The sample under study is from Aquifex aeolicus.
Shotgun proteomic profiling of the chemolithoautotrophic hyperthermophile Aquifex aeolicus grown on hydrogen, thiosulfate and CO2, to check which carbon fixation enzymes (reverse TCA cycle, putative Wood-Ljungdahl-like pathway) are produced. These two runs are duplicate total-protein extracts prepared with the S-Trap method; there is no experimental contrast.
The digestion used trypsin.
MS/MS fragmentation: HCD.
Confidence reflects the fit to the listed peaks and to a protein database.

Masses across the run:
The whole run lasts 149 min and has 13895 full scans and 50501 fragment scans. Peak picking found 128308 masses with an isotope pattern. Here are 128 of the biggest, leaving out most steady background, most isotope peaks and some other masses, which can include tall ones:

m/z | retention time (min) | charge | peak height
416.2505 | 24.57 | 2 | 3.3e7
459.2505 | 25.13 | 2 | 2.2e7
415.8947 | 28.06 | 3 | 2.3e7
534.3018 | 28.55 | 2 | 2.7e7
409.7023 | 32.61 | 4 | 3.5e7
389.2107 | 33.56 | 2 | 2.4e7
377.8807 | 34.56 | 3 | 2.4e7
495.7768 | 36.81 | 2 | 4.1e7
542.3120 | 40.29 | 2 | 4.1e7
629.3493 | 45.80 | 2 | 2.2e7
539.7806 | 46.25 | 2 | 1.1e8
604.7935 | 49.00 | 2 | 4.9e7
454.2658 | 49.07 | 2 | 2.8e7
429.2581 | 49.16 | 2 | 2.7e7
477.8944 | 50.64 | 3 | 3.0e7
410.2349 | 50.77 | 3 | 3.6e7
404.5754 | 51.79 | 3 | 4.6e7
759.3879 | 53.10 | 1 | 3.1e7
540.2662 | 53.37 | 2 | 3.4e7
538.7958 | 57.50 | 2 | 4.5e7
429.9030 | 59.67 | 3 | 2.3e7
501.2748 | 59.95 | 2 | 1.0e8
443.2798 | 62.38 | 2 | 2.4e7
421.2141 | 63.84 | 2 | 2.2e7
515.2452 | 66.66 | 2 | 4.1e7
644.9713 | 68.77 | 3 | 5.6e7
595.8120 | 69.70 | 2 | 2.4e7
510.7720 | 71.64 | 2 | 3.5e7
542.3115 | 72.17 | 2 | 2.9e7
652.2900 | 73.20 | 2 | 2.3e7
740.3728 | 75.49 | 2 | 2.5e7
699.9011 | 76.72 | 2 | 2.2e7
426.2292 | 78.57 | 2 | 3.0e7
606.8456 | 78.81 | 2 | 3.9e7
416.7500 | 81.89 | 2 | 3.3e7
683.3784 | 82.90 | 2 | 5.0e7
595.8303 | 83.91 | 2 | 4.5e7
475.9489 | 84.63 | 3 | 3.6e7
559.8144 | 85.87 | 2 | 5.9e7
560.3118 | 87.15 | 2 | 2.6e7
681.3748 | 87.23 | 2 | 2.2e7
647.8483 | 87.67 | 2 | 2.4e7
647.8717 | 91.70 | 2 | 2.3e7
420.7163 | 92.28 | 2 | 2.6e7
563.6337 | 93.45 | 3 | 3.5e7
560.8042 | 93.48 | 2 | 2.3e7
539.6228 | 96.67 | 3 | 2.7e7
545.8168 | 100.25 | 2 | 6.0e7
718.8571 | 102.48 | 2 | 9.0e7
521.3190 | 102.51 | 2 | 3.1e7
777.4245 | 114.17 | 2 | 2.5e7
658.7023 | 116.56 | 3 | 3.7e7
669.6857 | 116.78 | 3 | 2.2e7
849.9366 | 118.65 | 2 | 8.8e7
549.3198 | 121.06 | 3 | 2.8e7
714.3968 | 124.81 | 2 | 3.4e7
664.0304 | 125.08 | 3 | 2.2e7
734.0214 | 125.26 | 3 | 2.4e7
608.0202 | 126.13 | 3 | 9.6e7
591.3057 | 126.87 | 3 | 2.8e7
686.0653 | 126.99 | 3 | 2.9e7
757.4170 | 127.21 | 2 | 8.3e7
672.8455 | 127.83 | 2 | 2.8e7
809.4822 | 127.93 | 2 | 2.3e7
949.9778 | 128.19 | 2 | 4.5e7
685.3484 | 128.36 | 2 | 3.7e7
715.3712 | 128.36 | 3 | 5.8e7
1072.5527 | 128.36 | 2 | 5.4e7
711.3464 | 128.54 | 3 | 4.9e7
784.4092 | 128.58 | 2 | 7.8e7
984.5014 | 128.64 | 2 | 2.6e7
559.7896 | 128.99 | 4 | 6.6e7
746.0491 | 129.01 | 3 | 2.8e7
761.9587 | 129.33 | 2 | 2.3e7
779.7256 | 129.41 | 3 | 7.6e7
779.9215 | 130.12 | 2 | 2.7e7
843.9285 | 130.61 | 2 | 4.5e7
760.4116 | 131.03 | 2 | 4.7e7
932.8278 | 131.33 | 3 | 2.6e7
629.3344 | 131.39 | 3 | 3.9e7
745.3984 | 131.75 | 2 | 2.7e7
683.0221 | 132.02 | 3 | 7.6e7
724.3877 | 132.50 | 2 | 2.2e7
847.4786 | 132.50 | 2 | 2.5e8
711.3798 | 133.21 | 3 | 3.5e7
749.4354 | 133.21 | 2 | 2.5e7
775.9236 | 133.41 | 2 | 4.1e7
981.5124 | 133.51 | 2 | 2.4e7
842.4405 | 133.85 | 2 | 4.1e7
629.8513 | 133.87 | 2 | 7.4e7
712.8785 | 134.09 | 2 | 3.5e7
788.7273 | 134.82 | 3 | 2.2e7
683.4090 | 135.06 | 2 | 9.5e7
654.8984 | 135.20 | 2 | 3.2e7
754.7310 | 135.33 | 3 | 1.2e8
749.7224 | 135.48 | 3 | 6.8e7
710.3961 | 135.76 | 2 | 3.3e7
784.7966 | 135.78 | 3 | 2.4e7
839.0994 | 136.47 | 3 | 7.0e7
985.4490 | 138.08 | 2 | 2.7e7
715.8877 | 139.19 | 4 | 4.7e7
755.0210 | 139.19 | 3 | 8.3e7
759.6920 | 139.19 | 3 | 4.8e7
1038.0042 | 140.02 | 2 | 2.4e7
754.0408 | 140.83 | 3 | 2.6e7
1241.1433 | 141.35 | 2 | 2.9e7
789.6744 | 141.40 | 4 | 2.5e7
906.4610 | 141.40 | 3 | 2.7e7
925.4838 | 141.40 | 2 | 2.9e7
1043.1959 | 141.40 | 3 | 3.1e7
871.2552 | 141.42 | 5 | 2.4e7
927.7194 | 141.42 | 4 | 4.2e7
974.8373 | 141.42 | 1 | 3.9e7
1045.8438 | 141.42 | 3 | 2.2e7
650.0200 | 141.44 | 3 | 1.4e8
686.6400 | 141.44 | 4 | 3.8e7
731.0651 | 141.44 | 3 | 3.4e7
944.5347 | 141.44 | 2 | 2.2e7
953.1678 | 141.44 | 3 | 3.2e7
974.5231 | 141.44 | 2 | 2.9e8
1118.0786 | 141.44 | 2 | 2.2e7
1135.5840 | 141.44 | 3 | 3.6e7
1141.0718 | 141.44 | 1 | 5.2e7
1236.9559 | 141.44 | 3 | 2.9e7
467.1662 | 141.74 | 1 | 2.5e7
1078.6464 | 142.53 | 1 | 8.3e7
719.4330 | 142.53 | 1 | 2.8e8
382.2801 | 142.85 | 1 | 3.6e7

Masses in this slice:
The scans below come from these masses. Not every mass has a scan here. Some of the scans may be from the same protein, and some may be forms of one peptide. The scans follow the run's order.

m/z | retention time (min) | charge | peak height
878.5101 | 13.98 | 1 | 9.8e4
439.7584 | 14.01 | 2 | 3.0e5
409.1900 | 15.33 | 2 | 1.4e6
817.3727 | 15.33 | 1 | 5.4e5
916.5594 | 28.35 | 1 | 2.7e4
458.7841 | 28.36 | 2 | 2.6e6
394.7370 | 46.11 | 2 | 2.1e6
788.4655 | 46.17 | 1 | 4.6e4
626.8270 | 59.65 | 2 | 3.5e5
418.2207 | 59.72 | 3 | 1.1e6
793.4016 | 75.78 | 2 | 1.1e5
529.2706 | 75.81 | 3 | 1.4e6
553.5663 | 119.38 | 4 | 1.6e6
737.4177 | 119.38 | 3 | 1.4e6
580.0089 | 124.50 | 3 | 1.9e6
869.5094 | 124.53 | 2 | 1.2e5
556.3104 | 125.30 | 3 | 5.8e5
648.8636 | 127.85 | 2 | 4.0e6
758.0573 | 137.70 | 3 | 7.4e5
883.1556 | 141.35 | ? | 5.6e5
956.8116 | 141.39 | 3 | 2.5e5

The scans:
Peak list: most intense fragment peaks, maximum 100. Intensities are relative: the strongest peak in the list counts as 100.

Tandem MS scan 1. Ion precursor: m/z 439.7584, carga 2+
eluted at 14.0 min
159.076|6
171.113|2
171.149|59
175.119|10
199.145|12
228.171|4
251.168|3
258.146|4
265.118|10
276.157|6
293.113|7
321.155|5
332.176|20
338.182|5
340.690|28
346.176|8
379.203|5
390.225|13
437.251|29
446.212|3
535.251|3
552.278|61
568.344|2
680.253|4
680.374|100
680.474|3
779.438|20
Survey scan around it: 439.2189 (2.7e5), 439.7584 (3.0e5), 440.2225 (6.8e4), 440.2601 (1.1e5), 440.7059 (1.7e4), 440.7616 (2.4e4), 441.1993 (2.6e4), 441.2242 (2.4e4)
Call: VVKDVYR (prob. 0.99)
Protein: Phenylalanine--tRNA ligase beta subunit (pheT, O67620)
Ion assignments: a2 at 171.149, y1 at 175.119, b2 at 199.145, internal-VK at 228.171, y2-NH3 at 321.155, y5-NH3++ at 332.176, y2 at 338.182, y5++ at 340.690, y6++ at 390.225, y3 at 437.251, y4-NH3 at 535.251, y4 at 552.278, y5 at 680.374, y6 at 779.438

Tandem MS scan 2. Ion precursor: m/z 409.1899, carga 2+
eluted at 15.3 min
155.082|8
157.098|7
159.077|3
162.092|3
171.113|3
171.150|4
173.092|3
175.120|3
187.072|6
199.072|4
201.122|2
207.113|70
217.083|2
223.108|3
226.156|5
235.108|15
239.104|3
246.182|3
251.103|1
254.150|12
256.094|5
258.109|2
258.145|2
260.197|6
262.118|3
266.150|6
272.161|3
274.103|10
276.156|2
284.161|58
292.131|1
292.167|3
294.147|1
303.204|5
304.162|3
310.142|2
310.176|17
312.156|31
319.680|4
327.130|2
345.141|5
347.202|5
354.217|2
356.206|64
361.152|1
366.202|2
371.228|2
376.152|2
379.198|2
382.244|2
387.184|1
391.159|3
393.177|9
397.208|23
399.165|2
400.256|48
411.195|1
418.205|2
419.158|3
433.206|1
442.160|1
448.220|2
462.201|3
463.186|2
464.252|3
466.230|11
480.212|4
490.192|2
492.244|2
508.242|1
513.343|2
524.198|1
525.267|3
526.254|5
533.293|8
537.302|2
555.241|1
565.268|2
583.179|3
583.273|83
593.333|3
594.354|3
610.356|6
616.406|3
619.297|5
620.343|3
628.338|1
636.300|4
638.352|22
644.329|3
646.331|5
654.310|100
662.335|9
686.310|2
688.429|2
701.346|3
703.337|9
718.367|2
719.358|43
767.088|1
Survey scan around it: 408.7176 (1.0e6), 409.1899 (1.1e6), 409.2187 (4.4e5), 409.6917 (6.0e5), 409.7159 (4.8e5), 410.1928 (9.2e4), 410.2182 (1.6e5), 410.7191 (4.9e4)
Call: YAGESYK (prob. 0.99)
Protein: Phenylalanine--tRNA ligase beta subunit (pheT, O67620)
Ion assignments: a2 at 207.113, b2 at 235.108, internal-GES-H2O at 256.094, internal-AGE at 258.109, internal-GES at 274.103, b3 at 292.131, y2-H2O at 292.167, y2 at 310.176, internal-AGES at 345.141, y3-H2O at 379.198, y3 at 397.208, b5-H2O at 490.192, y4-H2O at 508.242, y4 at 526.254, y5-H2O at 565.268, y5 at 583.273, y6-H2O at 636.300, y6 at 654.310

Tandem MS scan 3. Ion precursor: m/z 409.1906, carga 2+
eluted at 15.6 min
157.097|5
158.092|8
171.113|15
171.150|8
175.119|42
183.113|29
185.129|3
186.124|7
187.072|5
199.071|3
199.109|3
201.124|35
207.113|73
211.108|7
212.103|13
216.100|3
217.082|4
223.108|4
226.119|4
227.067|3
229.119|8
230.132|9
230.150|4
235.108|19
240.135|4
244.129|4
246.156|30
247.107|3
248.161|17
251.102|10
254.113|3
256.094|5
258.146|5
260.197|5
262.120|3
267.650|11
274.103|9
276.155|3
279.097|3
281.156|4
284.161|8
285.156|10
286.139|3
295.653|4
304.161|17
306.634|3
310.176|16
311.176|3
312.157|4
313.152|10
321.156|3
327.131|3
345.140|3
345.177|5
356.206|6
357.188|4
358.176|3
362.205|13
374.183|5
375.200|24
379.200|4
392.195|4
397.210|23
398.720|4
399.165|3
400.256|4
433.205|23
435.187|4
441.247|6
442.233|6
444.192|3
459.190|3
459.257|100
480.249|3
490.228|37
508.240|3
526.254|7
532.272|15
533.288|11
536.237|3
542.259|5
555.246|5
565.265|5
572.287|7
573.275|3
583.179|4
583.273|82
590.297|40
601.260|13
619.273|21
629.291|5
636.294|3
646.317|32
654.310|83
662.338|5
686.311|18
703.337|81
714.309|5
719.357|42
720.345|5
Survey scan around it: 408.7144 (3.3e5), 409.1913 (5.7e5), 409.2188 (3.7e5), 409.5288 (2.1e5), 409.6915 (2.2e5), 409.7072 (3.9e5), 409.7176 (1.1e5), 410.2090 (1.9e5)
Same precursor as scan 2 and at about the same time. The peaks in common include scan 2's b2, y2, y3, y4, y5 and y6.
Call: YAGESYK (prob. 0.98)
Protein: Phenylalanine--tRNA ligase beta subunit (pheT, O67620)
Ion assignments: a2 at 207.113, b2 at 235.108, internal-GES-H2O at 256.094, internal-GES at 274.103, y2 at 310.176, internal-AGES at 345.140, y3-H2O at 379.200, y3 at 397.210, y4-H2O at 508.240, y4 at 526.254, y5-H2O at 565.265, y5 at 583.273, y6-H2O at 636.294, y6 at 654.310

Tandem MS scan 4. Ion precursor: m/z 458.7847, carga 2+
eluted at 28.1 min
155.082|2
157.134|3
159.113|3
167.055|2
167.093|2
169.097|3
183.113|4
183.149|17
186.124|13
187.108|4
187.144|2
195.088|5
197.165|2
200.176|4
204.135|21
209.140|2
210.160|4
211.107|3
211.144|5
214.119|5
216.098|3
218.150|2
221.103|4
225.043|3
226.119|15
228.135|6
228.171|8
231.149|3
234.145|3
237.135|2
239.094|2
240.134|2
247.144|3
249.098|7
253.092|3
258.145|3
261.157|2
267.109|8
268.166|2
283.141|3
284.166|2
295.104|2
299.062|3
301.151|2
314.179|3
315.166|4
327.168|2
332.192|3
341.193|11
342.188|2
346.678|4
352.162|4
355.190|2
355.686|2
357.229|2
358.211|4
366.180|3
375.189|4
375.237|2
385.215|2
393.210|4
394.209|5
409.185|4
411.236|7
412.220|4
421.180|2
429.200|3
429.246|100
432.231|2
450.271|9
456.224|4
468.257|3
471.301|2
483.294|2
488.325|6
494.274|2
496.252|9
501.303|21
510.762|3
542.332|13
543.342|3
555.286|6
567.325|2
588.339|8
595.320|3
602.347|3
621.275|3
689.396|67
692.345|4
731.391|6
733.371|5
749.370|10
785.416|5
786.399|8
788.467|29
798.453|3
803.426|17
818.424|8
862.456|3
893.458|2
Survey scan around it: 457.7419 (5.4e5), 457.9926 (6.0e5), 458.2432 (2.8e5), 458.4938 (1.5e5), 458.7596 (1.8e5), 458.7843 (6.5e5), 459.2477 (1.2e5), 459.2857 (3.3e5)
Call: KVFLPQGK (prob. 0.99)
Protein: Phenylalanine--tRNA ligase beta subunit (pheT, O67620)
Ion assignments: y2-H2O at 186.124, y2-NH3 at 187.108, a2 at 200.176, y2 at 204.135, b2-H2O at 210.160, b2-NH3 at 211.144, internal-PQ at 226.119, b2 at 228.171, internal-VF at 247.144, internal-PQG at 283.141, y3-NH3 at 315.166, y3 at 332.192, b3-H2O at 357.229, b3-NH3 at 358.211, b3 at 375.237, y4-H2O at 411.236, y4-NH3 at 412.220, y4 at 429.246, prec-NH3++ at 450.271, b4-NH3 at 471.301, b4 at 488.325, y5 at 542.332, y6 at 689.396, y7 at 788.467
Further peaks fit a co-eluting peptide: TKEHVNVGTIGHVDHGK (4+), giving y3 at 341.193, y4 at 456.224, b4 at 496.252, y5 at 555.286, b5 at 595.320, y6 at 692.345, y7 at 749.370, y8 at 862.456

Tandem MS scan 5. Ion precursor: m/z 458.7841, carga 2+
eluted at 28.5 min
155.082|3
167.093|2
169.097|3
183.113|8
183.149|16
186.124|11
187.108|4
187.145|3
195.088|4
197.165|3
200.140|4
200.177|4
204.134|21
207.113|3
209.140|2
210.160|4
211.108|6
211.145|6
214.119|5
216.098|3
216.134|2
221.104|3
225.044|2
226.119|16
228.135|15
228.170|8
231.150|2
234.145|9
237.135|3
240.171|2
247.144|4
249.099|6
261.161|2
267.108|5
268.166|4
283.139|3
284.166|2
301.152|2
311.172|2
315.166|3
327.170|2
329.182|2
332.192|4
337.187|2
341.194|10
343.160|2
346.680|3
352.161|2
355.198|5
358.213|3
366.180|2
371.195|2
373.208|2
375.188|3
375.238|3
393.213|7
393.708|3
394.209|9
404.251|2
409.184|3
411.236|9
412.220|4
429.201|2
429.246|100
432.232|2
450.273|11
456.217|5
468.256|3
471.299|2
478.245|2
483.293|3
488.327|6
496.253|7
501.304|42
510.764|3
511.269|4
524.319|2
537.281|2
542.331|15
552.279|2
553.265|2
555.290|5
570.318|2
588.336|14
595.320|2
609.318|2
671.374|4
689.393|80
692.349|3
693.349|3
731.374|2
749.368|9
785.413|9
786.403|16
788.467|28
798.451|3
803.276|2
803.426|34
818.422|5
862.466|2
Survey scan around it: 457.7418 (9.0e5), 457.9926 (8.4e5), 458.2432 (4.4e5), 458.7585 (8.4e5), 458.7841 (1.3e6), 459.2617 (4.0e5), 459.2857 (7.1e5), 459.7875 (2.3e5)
Same precursor as scan 4 and at about the same time. Recurring here: that scan's b3, b4, y2, y3, y4, y5, y6 and y7.
Call: KVFLPQGK (prob. 0.99)
Protein: Phenylalanine--tRNA ligase beta subunit (pheT, O67620)
Ion assignments: y2-H2O at 186.124, y2-NH3 at 187.108, a2 at 200.177, y2 at 204.134, b2-H2O at 210.160, b2-NH3 at 211.145, internal-PQ at 226.119, b2 at 228.170, internal-VF at 247.144, internal-FL at 261.161, internal-PQG at 283.139, y3-NH3 at 315.166, y3 at 332.192, b3-NH3 at 358.213, b3 at 375.238, y4-H2O at 411.236, y4-NH3 at 412.220, y4 at 429.246, prec-NH3++ at 450.273, b4-NH3 at 471.299, b4 at 488.327, y5 at 542.331, y6 at 689.393, y7 at 788.467
Further peaks fit a co-eluting peptide: TKEHVNVGTIGHVDHGK (4+), giving y3 at 341.194, y4 at 456.217, b4 at 496.253, y5 at 555.290, b5 at 595.320, y6 at 692.349, y7 at 749.368

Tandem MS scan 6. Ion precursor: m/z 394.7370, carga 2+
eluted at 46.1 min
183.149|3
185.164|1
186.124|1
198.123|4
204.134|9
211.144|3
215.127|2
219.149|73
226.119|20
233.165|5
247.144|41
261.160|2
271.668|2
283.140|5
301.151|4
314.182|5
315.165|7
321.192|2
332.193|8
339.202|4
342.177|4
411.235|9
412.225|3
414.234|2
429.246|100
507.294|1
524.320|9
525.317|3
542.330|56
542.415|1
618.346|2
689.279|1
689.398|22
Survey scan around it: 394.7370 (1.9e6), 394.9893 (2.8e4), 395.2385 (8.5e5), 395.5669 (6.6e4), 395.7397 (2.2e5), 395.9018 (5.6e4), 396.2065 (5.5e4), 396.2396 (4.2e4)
Compared with scan 5, the neutral mass is about 128.09 Da lighter. The peaks in common include scan 5's y2, y3, y4, y5 and y6. Shifted by that mass: that scan's b3 to 247.144 (b2 here).
Call: VFLPQGK (prob. 0.99)
Protein: Phenylalanine--tRNA ligase beta subunit (pheT, O67620)
Ion assignments: internal-LP-CO at 183.149, y2-H2O at 186.124, internal-PQ-CO at 198.123, y2 at 204.134, internal-LP at 211.144, y4++ at 215.127, a2 at 219.149, internal-PQ at 226.119, internal-FL-CO at 233.165, b2 at 247.144, internal-FL at 261.160, y5++ at 271.668, internal-PQG at 283.140, y3-H2O at 314.182, y3-NH3 at 315.165, y3 at 332.193, internal-LPQ at 339.202, y4-H2O at 411.235, y4 at 429.246, y5 at 542.330, y6 at 689.398

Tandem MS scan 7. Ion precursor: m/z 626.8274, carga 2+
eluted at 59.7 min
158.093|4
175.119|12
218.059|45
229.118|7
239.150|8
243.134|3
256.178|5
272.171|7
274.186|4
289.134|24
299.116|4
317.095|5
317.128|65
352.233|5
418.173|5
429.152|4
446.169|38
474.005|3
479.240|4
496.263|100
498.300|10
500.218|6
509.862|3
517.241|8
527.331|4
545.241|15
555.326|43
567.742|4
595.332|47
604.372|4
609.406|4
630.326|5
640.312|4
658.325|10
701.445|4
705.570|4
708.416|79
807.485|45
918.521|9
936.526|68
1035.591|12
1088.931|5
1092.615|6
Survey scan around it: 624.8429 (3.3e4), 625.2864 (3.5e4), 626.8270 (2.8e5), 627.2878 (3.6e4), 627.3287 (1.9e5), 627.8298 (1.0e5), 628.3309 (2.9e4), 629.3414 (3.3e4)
Call: C[Carbamidomethyl]GVEVLVPSHR (prob. 0.99)
Protein: Phenylalanine--tRNA ligase beta subunit (pheT, O67620)
Ion assignments: y1-NH3 at 158.093, y1 at 175.119, b2 at 218.059, internal-VE at 229.118, a3 at 289.134, b3-H2O at 299.116, b3 at 317.128, a4 at 418.173, b4 at 446.169, y4-NH3 at 479.240, y4 at 496.263, a5 at 517.241, b5 at 545.241, y5 at 595.332, a6 at 630.326, b6-H2O at 640.312, b6 at 658.325, y6 at 708.416, y7 at 807.485, y8-H2O at 918.521, y8 at 936.526, y9 at 1035.591, y10 at 1092.615

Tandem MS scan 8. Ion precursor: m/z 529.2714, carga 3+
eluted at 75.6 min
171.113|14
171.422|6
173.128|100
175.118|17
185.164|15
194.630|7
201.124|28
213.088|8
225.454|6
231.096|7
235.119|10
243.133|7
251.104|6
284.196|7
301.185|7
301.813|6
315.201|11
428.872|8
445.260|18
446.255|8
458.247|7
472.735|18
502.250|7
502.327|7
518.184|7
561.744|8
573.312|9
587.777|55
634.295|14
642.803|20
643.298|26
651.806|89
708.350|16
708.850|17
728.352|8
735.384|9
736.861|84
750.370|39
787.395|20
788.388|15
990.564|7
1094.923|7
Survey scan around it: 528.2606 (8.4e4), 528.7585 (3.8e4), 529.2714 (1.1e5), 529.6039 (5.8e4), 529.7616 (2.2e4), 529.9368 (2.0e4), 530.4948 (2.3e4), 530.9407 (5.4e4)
Call: LGIQTESSYRFER (prob. 0.99)
Protein: Phenylalanine--tRNA ligase beta subunit (pheT, O67620)
Ion assignments: b2 at 171.113, y1 at 175.118, internal-TE-H2O at 213.088, internal-TE at 231.096, internal-SY at 251.104, b3 at 284.196, y7++ at 472.735, y9++ at 587.777, y10-H2O++ at 642.803, y10-NH3++ at 643.298, y10++ at 651.806, y11++ at 708.350, y11++ isotope at 708.850, y12-NH3++ at 728.352, y12++ at 736.861

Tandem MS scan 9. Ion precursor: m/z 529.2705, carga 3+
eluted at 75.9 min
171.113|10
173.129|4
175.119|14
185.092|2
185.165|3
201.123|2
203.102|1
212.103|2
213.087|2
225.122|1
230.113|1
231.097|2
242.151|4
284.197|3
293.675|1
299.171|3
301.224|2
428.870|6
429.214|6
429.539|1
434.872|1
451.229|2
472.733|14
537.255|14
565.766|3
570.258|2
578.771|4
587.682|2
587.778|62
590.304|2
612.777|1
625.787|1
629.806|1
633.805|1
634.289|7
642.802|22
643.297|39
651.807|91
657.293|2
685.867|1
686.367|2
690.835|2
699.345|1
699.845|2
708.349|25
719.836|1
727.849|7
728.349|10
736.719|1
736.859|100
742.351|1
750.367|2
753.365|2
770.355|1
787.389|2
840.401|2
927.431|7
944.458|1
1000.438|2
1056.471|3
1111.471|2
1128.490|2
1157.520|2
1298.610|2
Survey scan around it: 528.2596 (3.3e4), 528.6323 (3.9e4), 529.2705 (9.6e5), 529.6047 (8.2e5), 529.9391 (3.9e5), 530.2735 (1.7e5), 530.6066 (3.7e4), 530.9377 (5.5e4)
The same precursor as scan 8 and at about the same time. The peaks in common include that scan's b2, b3, y1, y7++, y9++, y10++, y11++ and y12++.
Call: LGIQTESSYRFER (prob. 0.99)
Protein: Phenylalanine--tRNA ligase beta subunit (pheT, O67620)
Ion assignments: b2 at 171.113, y1 at 175.119, internal-TE-CO at 203.102, internal-QT-H2O at 212.103, internal-TE-H2O at 213.087, internal-QT at 230.113, internal-TE at 231.097, internal-IQ at 242.151, b3 at 284.197, internal-GIQ at 299.171, y6++ at 429.214, y10+++ at 434.872, y3 at 451.229, y7++ at 472.733, y8++ at 537.255, y9-H2O++ at 578.771, y9++ at 587.778, y4-NH3 at 590.304, y10-H2O++ at 642.802, y10-NH3++ at 643.297, y10++ at 651.807, y11-H2O++ at 699.345, y11-H2O++ isotope at 699.845, y11++ at 708.349, y12-H2O++ at 727.849, y12-NH3++ at 728.349, y12++ at 736.859, y5-NH3 at 753.365, y6-NH3 at 840.401, y7-NH3 at 927.431, y7 at 944.458, y8-NH3 at 1056.471, y9-NH3 at 1157.520

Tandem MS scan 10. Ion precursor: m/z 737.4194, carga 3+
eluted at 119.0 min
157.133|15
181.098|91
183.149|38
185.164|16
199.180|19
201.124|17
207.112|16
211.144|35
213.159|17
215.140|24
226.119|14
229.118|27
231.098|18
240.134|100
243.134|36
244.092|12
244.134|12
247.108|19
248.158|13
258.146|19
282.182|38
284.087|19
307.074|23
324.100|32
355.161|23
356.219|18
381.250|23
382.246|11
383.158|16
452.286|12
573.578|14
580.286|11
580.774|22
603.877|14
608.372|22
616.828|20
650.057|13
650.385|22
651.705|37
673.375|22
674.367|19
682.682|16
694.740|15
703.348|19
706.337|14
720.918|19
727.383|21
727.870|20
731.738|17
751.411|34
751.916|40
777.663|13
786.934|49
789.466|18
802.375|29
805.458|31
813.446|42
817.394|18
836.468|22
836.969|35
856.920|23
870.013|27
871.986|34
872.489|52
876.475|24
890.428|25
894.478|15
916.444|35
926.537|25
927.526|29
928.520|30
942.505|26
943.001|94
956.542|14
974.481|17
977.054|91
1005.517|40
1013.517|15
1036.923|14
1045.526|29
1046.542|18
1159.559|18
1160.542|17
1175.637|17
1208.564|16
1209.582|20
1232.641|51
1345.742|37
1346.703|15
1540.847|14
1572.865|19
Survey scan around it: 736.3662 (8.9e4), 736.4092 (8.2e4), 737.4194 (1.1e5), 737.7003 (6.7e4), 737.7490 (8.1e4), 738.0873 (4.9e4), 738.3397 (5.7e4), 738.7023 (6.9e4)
Call: EKPLAVAGVIGGLESGIKENTK (prob. 0.99)
Protein: Phenylalanine--tRNA ligase beta subunit (pheT, O67620)
Ion assignments: b2-H2O at 240.134, y2 at 248.158, b2 at 258.146, internal-PLA at 282.182, internal-PLAV at 381.250, internal-PLAVA at 452.286, y12++ at 616.828, y20+++ at 651.705, y13++ at 673.375, prec-NH3+++ at 731.738, y15++ at 751.411, y15++ isotope at 751.916, y16++ at 786.934, y17++ at 836.468, y17++ isotope at 836.969, y18++ at 871.986, y18++ isotope at 872.489, y8 at 876.475, y19++ at 928.520, y20++ at 977.054, y9 at 1005.517, y11 at 1175.637, y12 at 1232.641, y13 at 1345.742, y16 at 1572.865

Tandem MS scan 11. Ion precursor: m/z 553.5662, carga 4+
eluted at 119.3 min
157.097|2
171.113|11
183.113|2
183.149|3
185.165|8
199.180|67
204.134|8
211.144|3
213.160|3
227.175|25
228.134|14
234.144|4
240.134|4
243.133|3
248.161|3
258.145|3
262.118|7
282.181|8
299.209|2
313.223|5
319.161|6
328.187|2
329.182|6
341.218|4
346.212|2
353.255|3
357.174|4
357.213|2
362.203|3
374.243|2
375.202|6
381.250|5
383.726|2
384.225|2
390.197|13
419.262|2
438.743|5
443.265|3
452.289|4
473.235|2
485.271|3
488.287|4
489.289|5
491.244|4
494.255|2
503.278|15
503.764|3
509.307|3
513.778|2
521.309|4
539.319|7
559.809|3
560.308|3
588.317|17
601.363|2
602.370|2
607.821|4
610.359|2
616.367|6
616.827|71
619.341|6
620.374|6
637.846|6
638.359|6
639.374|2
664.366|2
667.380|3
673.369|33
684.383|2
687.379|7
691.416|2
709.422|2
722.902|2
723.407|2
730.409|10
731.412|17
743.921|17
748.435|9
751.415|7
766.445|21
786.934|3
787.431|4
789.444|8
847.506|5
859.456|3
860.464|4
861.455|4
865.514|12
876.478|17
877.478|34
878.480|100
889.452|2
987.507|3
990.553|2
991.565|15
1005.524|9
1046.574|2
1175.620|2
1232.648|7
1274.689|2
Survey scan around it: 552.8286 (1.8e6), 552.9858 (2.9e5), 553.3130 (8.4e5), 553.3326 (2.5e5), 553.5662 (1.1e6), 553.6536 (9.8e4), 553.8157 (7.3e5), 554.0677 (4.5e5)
Call: EKPLAVAGVIGGLESGIKENTK as its M+1 isotope (prob. 0.99)
Protein: Phenylalanine--tRNA ligase beta subunit (pheT, O67620)
Ion assignments: internal-VAG at 228.134, b2-H2O at 240.134, y2 at 248.161, b2 at 258.145, internal-PLA at 282.181, internal-GIK at 299.209, internal-AGVI at 341.218, b7-H2O++ at 346.212, internal-GGLE at 357.174, y3 at 362.203, internal-PLAV at 381.250, b8++ at 383.726, b8++ isotope at 384.225, y8++ at 438.743, internal-PLAVA at 452.289, y4-H2O at 473.235, internal-IKEN at 485.271, y4 at 491.244, y9-H2O++ at 494.255, b11-H2O++ at 509.307, b5-H2O at 521.309, b5 at 539.319, y10++ at 559.809, y10++ isotope at 560.308, y11++ at 588.317, y12-H2O++ at 607.821, y12++ at 616.827, y5 at 619.341, b6-H2O at 620.374, y13-H2O++ at 664.366, y13++ at 673.369, b7-H2O at 691.416, b7 at 709.422, y14++ at 722.902, y14++ isotope at 723.407, b8-H2O at 748.435, y15++ at 751.415, b8 at 766.445, y16++ at 786.934, y16++ isotope at 787.431, y7 at 789.444, b9-H2O at 847.506, y8-NH3 at 859.456, y8-NH3 isotope at 860.464, b9 at 865.514, y8 at 876.478, y8 isotope at 877.478, y9-H2O at 987.507, y9 at 1005.524, y11 at 1175.620, y12 at 1232.648

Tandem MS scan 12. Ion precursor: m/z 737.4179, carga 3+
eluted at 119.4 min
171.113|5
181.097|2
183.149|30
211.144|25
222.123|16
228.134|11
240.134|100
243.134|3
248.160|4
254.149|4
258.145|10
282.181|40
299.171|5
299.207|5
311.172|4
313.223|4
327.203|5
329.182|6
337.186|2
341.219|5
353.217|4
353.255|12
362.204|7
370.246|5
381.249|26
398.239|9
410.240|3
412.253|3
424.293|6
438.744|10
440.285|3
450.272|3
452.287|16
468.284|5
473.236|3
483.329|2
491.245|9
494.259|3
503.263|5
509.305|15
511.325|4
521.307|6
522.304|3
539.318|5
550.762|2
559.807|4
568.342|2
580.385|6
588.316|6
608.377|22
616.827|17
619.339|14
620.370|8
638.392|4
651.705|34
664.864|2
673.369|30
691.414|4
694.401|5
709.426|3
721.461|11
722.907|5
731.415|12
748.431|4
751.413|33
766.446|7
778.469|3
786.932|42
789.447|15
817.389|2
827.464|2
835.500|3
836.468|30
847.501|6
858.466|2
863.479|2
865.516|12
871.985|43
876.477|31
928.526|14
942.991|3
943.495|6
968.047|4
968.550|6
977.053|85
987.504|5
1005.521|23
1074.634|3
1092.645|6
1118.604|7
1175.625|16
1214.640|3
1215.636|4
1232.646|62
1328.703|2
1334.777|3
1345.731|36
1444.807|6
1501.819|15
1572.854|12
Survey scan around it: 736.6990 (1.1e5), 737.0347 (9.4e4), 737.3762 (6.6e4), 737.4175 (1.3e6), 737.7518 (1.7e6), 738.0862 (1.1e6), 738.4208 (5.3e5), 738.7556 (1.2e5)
Same precursor as scan 10 and at about the same time. Shared peaks include scan 10's y15++, y16, y16++, y17++, y18++, y19++, y20++ and y20+++.
Call: EKPLAVAGVIGGLESGIKENTK (prob. 0.99)
Protein: Phenylalanine--tRNA ligase beta subunit (pheT, O67620)
Ion assignments: internal-AV at 171.113, internal-PL-CO at 183.149, internal-PL at 211.144, internal-VAG at 228.134, b2-H2O at 240.134, internal-LE at 243.134, y2 at 248.160, b2 at 258.145, internal-PLA at 282.181, internal-AVAG at 299.171, internal-GIK at 299.207, a3 at 327.203, b3-H2O at 337.186, internal-AGVI at 341.219, y3 at 362.204, internal-PLAV at 381.249, y8++ at 438.744, a4 at 440.285, b4-H2O at 450.272, internal-PLAVA at 452.287, b4 at 468.284, y4-H2O at 473.236, y4 at 491.245, y9-H2O++ at 494.259, y9++ at 503.263, b11-H2O++ at 509.305, a5 at 511.325, b5-H2O at 521.307, b5 at 539.318, y10++ at 559.807, y11++ at 588.316, y12++ at 616.827, y5 at 619.339, b6-H2O at 620.370, b6 at 638.392, y20+++ at 651.705, y13++ at 673.369, b7-H2O at 691.414, y21+++ at 694.401, b7 at 709.426, y14++ at 722.907, prec-H2O+++ at 731.415, b8-H2O at 748.431, y15++ at 751.413, b8 at 766.446, y16++ at 786.932, y7 at 789.447, y17-H2O++ at 827.464, y17++ at 836.468, b9-H2O at 847.501, y8-H2O at 858.466, y18-NH3++ at 863.479, b9 at 865.516, y18++ at 871.985, y8 at 876.477, y19++ at 928.526, y20-H2O++ at 968.047, y20-H2O++ isotope at 968.550, y20++ at 977.053, y9-H2O at 987.504, y9 at 1005.521, b12-H2O at 1074.634, b12 at 1092.645, y10 at 1118.604, y11 at 1175.625, y12-H2O at 1214.640, y12-H2O isotope at 1215.636, y12 at 1232.646, y13-NH3 at 1328.703, b14 at 1334.777, y13 at 1345.731, y14 at 1444.807, y15 at 1501.819, y16 at 1572.854

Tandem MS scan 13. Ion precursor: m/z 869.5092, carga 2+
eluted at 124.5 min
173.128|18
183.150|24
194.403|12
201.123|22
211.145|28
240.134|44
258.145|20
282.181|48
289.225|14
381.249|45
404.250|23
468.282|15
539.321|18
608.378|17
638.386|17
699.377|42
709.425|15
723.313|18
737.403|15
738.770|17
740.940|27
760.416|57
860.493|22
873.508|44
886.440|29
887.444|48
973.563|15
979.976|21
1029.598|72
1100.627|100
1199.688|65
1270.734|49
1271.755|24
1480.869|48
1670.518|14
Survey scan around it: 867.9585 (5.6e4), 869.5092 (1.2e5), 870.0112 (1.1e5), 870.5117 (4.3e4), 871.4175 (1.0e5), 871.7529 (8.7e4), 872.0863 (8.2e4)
Compared with scan 12, the neutral mass is about 472.23 Da lighter. The peaks in common include scan 12's b2, b4, b5, b6 and b7. Moved by the same mass: scan 12's y8 to 404.250 (y4 here), y12 to 760.416 (y8 here), y13 to 873.508 (y9 here), y15 to 1029.598 (y11 here), y16 to 1100.627 (y12 here).
Call: EKPLAVAGVIGGLESGIK (prob. 0.90)
Protein: Phenylalanine--tRNA ligase beta subunit (pheT, O67620)
Ion assignments: internal-PL-CO at 183.150, internal-PL at 211.145, b2-H2O at 240.134, b2 at 258.145, internal-PLA at 282.181, internal-PLAV at 381.249, y4 at 404.250, b4 at 468.282, b5 at 539.321, b6 at 638.386, b7 at 709.425, y16++ at 740.940, y8 at 760.416, prec-H2O++ at 860.493, y9 at 873.508, y11 at 1029.598, y12 at 1100.627, y13 at 1199.688, y14 at 1270.734, y16 at 1480.869

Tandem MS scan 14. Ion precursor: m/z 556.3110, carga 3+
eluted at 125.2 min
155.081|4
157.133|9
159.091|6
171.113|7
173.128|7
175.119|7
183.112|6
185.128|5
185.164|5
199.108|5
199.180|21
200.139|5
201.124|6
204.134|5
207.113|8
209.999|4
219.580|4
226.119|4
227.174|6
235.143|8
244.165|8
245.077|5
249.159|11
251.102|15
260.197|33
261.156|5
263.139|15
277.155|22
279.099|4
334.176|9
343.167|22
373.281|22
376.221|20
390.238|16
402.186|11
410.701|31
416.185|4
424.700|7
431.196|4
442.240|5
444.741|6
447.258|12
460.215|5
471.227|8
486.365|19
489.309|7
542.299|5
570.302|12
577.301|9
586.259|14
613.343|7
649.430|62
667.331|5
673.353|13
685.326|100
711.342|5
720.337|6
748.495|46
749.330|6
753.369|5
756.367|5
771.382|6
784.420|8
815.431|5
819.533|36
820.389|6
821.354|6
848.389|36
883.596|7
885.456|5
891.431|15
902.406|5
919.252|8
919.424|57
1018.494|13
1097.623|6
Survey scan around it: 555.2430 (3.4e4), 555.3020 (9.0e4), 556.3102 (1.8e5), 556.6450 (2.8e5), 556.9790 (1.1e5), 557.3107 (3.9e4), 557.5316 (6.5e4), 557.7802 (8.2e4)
Call: VDRAQDYAVYLILK (prob. 0.99)
Protein: Phenylalanine--tRNA ligase beta subunit (pheT, O67620)
Ion assignments: internal-AV at 171.113, internal-LI-CO at 199.180, internal-LI at 227.174, internal-VY-CO at 235.143, internal-YL-CO at 249.159, internal-DY-CO at 251.102, y2 at 260.197, internal-VY at 263.139, internal-YL at 277.155, internal-DY at 279.099, internal-YAV at 334.176, b6++ at 343.167, y3 at 373.281, internal-VYL at 376.221, internal-YLI at 390.238, b7-NH3++ at 416.185, b7++ at 424.700, b4 at 442.240, internal-AVYL at 447.258, b8++ at 460.215, internal-DRAQ at 471.227, y4 at 486.365, internal-VYLI at 489.309, b5 at 570.302, y10++ at 613.343, y5 at 649.430, b6 at 685.326, y6 at 748.495, y13++ at 784.420, y7 at 819.533, a7 at 820.389, b7 at 848.389, a8 at 891.431, b8-NH3 at 902.406, b8 at 919.424, b9 at 1018.494, y9 at 1097.623

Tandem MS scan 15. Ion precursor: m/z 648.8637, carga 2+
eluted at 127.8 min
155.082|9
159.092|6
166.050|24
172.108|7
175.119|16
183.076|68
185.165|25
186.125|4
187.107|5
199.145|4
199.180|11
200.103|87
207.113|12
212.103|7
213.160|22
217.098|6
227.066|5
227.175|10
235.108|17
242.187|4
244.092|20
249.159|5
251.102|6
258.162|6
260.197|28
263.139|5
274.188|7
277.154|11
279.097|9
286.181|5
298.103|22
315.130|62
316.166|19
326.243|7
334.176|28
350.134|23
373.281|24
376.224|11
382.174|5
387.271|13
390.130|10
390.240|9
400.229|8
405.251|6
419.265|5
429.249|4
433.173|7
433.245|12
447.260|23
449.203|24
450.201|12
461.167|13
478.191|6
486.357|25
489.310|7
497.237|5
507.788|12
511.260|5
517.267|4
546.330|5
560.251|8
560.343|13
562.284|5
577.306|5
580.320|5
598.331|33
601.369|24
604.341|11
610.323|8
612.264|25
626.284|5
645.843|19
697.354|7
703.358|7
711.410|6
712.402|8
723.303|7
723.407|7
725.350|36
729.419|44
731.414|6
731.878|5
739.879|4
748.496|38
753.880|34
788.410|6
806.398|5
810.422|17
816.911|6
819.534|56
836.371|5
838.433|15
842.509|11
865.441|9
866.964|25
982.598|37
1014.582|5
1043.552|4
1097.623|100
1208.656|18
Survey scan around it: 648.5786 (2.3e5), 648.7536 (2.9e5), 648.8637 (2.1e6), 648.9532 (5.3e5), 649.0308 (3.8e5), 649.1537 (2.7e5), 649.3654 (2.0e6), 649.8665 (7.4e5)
Relative to scan 14, the neutral mass is about 370.20 Da lighter. Recurring here: scan 14's y2, y3, y6, y7 and y9. Moved by the same mass: that scan's b5 to 200.103 (b2 here), b6 to 315.130 (b3 here), b7 to 478.191 (b4 here).
Call: AQDYAVYLILK (prob. 0.99)
Protein: Phenylalanine--tRNA ligase beta subunit (pheT, O67620)
Ion assignments: a2 at 172.108, b2-NH3 at 183.076, b2 at 200.103, y2-H2O at 242.187, y2 at 260.197, b3-NH3 at 298.103, b3 at 315.130, internal-YAV at 334.176, internal-DYA at 350.134, y3 at 373.281, internal-VYL at 376.224, internal-YLI at 390.240, internal-AVYL at 447.260, internal-DYAV at 449.203, a4 at 450.201, b4-NH3 at 461.167, b4 at 478.191, internal-VYLI at 489.310, internal-YAVY at 497.237, y10-H2O++ at 604.341, y6 at 748.496, y7 at 819.534, y8 at 982.598, y9 at 1097.623, y10-NH3 at 1208.656

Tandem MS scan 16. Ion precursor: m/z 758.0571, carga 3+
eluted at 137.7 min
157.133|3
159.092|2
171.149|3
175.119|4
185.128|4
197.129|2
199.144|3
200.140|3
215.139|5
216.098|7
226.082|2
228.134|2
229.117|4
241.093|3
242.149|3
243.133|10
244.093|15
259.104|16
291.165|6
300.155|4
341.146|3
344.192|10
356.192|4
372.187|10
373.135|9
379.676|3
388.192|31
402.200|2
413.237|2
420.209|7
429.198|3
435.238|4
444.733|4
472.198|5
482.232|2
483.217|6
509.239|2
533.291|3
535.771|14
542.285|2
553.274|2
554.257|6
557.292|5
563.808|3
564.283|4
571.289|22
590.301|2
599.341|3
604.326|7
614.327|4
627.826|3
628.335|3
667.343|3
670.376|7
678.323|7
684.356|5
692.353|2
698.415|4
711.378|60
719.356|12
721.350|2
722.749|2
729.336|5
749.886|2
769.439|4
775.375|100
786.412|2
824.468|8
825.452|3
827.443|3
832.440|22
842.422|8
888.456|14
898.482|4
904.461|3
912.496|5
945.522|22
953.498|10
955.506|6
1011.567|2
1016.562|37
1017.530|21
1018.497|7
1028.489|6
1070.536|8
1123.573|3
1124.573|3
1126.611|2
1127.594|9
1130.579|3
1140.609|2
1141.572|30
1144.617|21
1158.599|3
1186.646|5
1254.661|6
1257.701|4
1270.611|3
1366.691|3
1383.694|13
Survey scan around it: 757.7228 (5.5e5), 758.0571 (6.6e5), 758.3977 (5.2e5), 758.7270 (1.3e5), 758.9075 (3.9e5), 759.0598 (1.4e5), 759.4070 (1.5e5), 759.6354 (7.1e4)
Call: NEEVKEILDALEIPNEIM[Oxidation]R as its M+1 isotope (prob. 0.99)
Protein: Phenylalanine--tRNA ligase beta subunit (pheT, O67620)
Ion assignments: internal-AL-CO at 157.133, y1 at 175.119, internal-AL at 185.128, internal-EI-CO at 215.139, a2 at 216.098, b2-H2O at 226.082, internal-EV at 229.117, internal-EI at 243.133, b2 at 244.093, internal-LDA at 300.155, internal-PNE at 341.146, y6-CH4SO++ at 356.192, b3 at 373.135, y6-NH3++ at 379.676, y6++ at 388.192, internal-ILDA at 413.237, internal-DALE at 429.198, y3 at 435.238, y7++ at 444.733, b4 at 472.198, b9++ at 535.771, y4 at 564.283, b10++ at 571.289, y5-CH4SO at 614.327, b11++ at 627.826, y5 at 678.323, b12++ at 692.353, y6-CH4SO at 711.378, b6 at 729.336, y6 at 775.375, b7 at 842.422, y7 at 888.456, y8-CH4SO at 953.498, b8 at 955.506, b9 at 1070.536, y9 at 1130.579, b10 at 1141.572, b11 at 1254.661, b12 at 1383.694

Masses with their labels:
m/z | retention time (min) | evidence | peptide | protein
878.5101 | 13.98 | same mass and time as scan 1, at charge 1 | VVKDVYR | pheT
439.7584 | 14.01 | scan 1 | VVKDVYR | pheT
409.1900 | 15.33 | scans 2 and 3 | YAGESYK | pheT
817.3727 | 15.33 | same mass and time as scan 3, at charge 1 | YAGESYK | pheT
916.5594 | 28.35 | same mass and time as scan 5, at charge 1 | KVFLPQGK | pheT
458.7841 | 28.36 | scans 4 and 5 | KVFLPQGK | pheT
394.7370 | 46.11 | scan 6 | VFLPQGK | pheT
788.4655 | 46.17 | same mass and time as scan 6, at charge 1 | VFLPQGK | pheT
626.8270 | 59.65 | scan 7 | C[Carbamidomethyl]GVEVLVPSHR | pheT
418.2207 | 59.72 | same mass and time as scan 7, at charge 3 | C[Carbamidomethyl]GVEVLVPSHR | pheT
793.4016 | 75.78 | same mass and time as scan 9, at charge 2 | LGIQTESSYRFER | pheT
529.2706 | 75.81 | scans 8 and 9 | LGIQTESSYRFER | pheT
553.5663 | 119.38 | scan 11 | EKPLAVAGVIGGLESGIKENTK as its M+1 isotope | pheT
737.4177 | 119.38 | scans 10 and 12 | EKPLAVAGVIGGLESGIKENTK | pheT
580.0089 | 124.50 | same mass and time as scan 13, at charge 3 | EKPLAVAGVIGGLESGIK | pheT
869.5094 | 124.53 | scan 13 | EKPLAVAGVIGGLESGIK | pheT
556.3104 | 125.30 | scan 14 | VDRAQDYAVYLILK | pheT
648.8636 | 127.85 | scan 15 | AQDYAVYLILK | pheT
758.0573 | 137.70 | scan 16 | NEEVKEILDALEIPNEIM[Oxidation]R as its M+1 isotope | pheT
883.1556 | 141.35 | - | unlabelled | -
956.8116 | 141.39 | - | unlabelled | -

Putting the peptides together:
- Scans 1, 2, 3, 4, 5, 6, 7, 8, 9, 10, 11, 12, 13, 14, 15 and 16: 11 peptides of Phenylalanine--tRNA ligase beta subunit (pheT, O67620). These scans cover residues 303-324, 345-357, 364-377, 385-391, 398-405 and 409-445 of its 775 residues.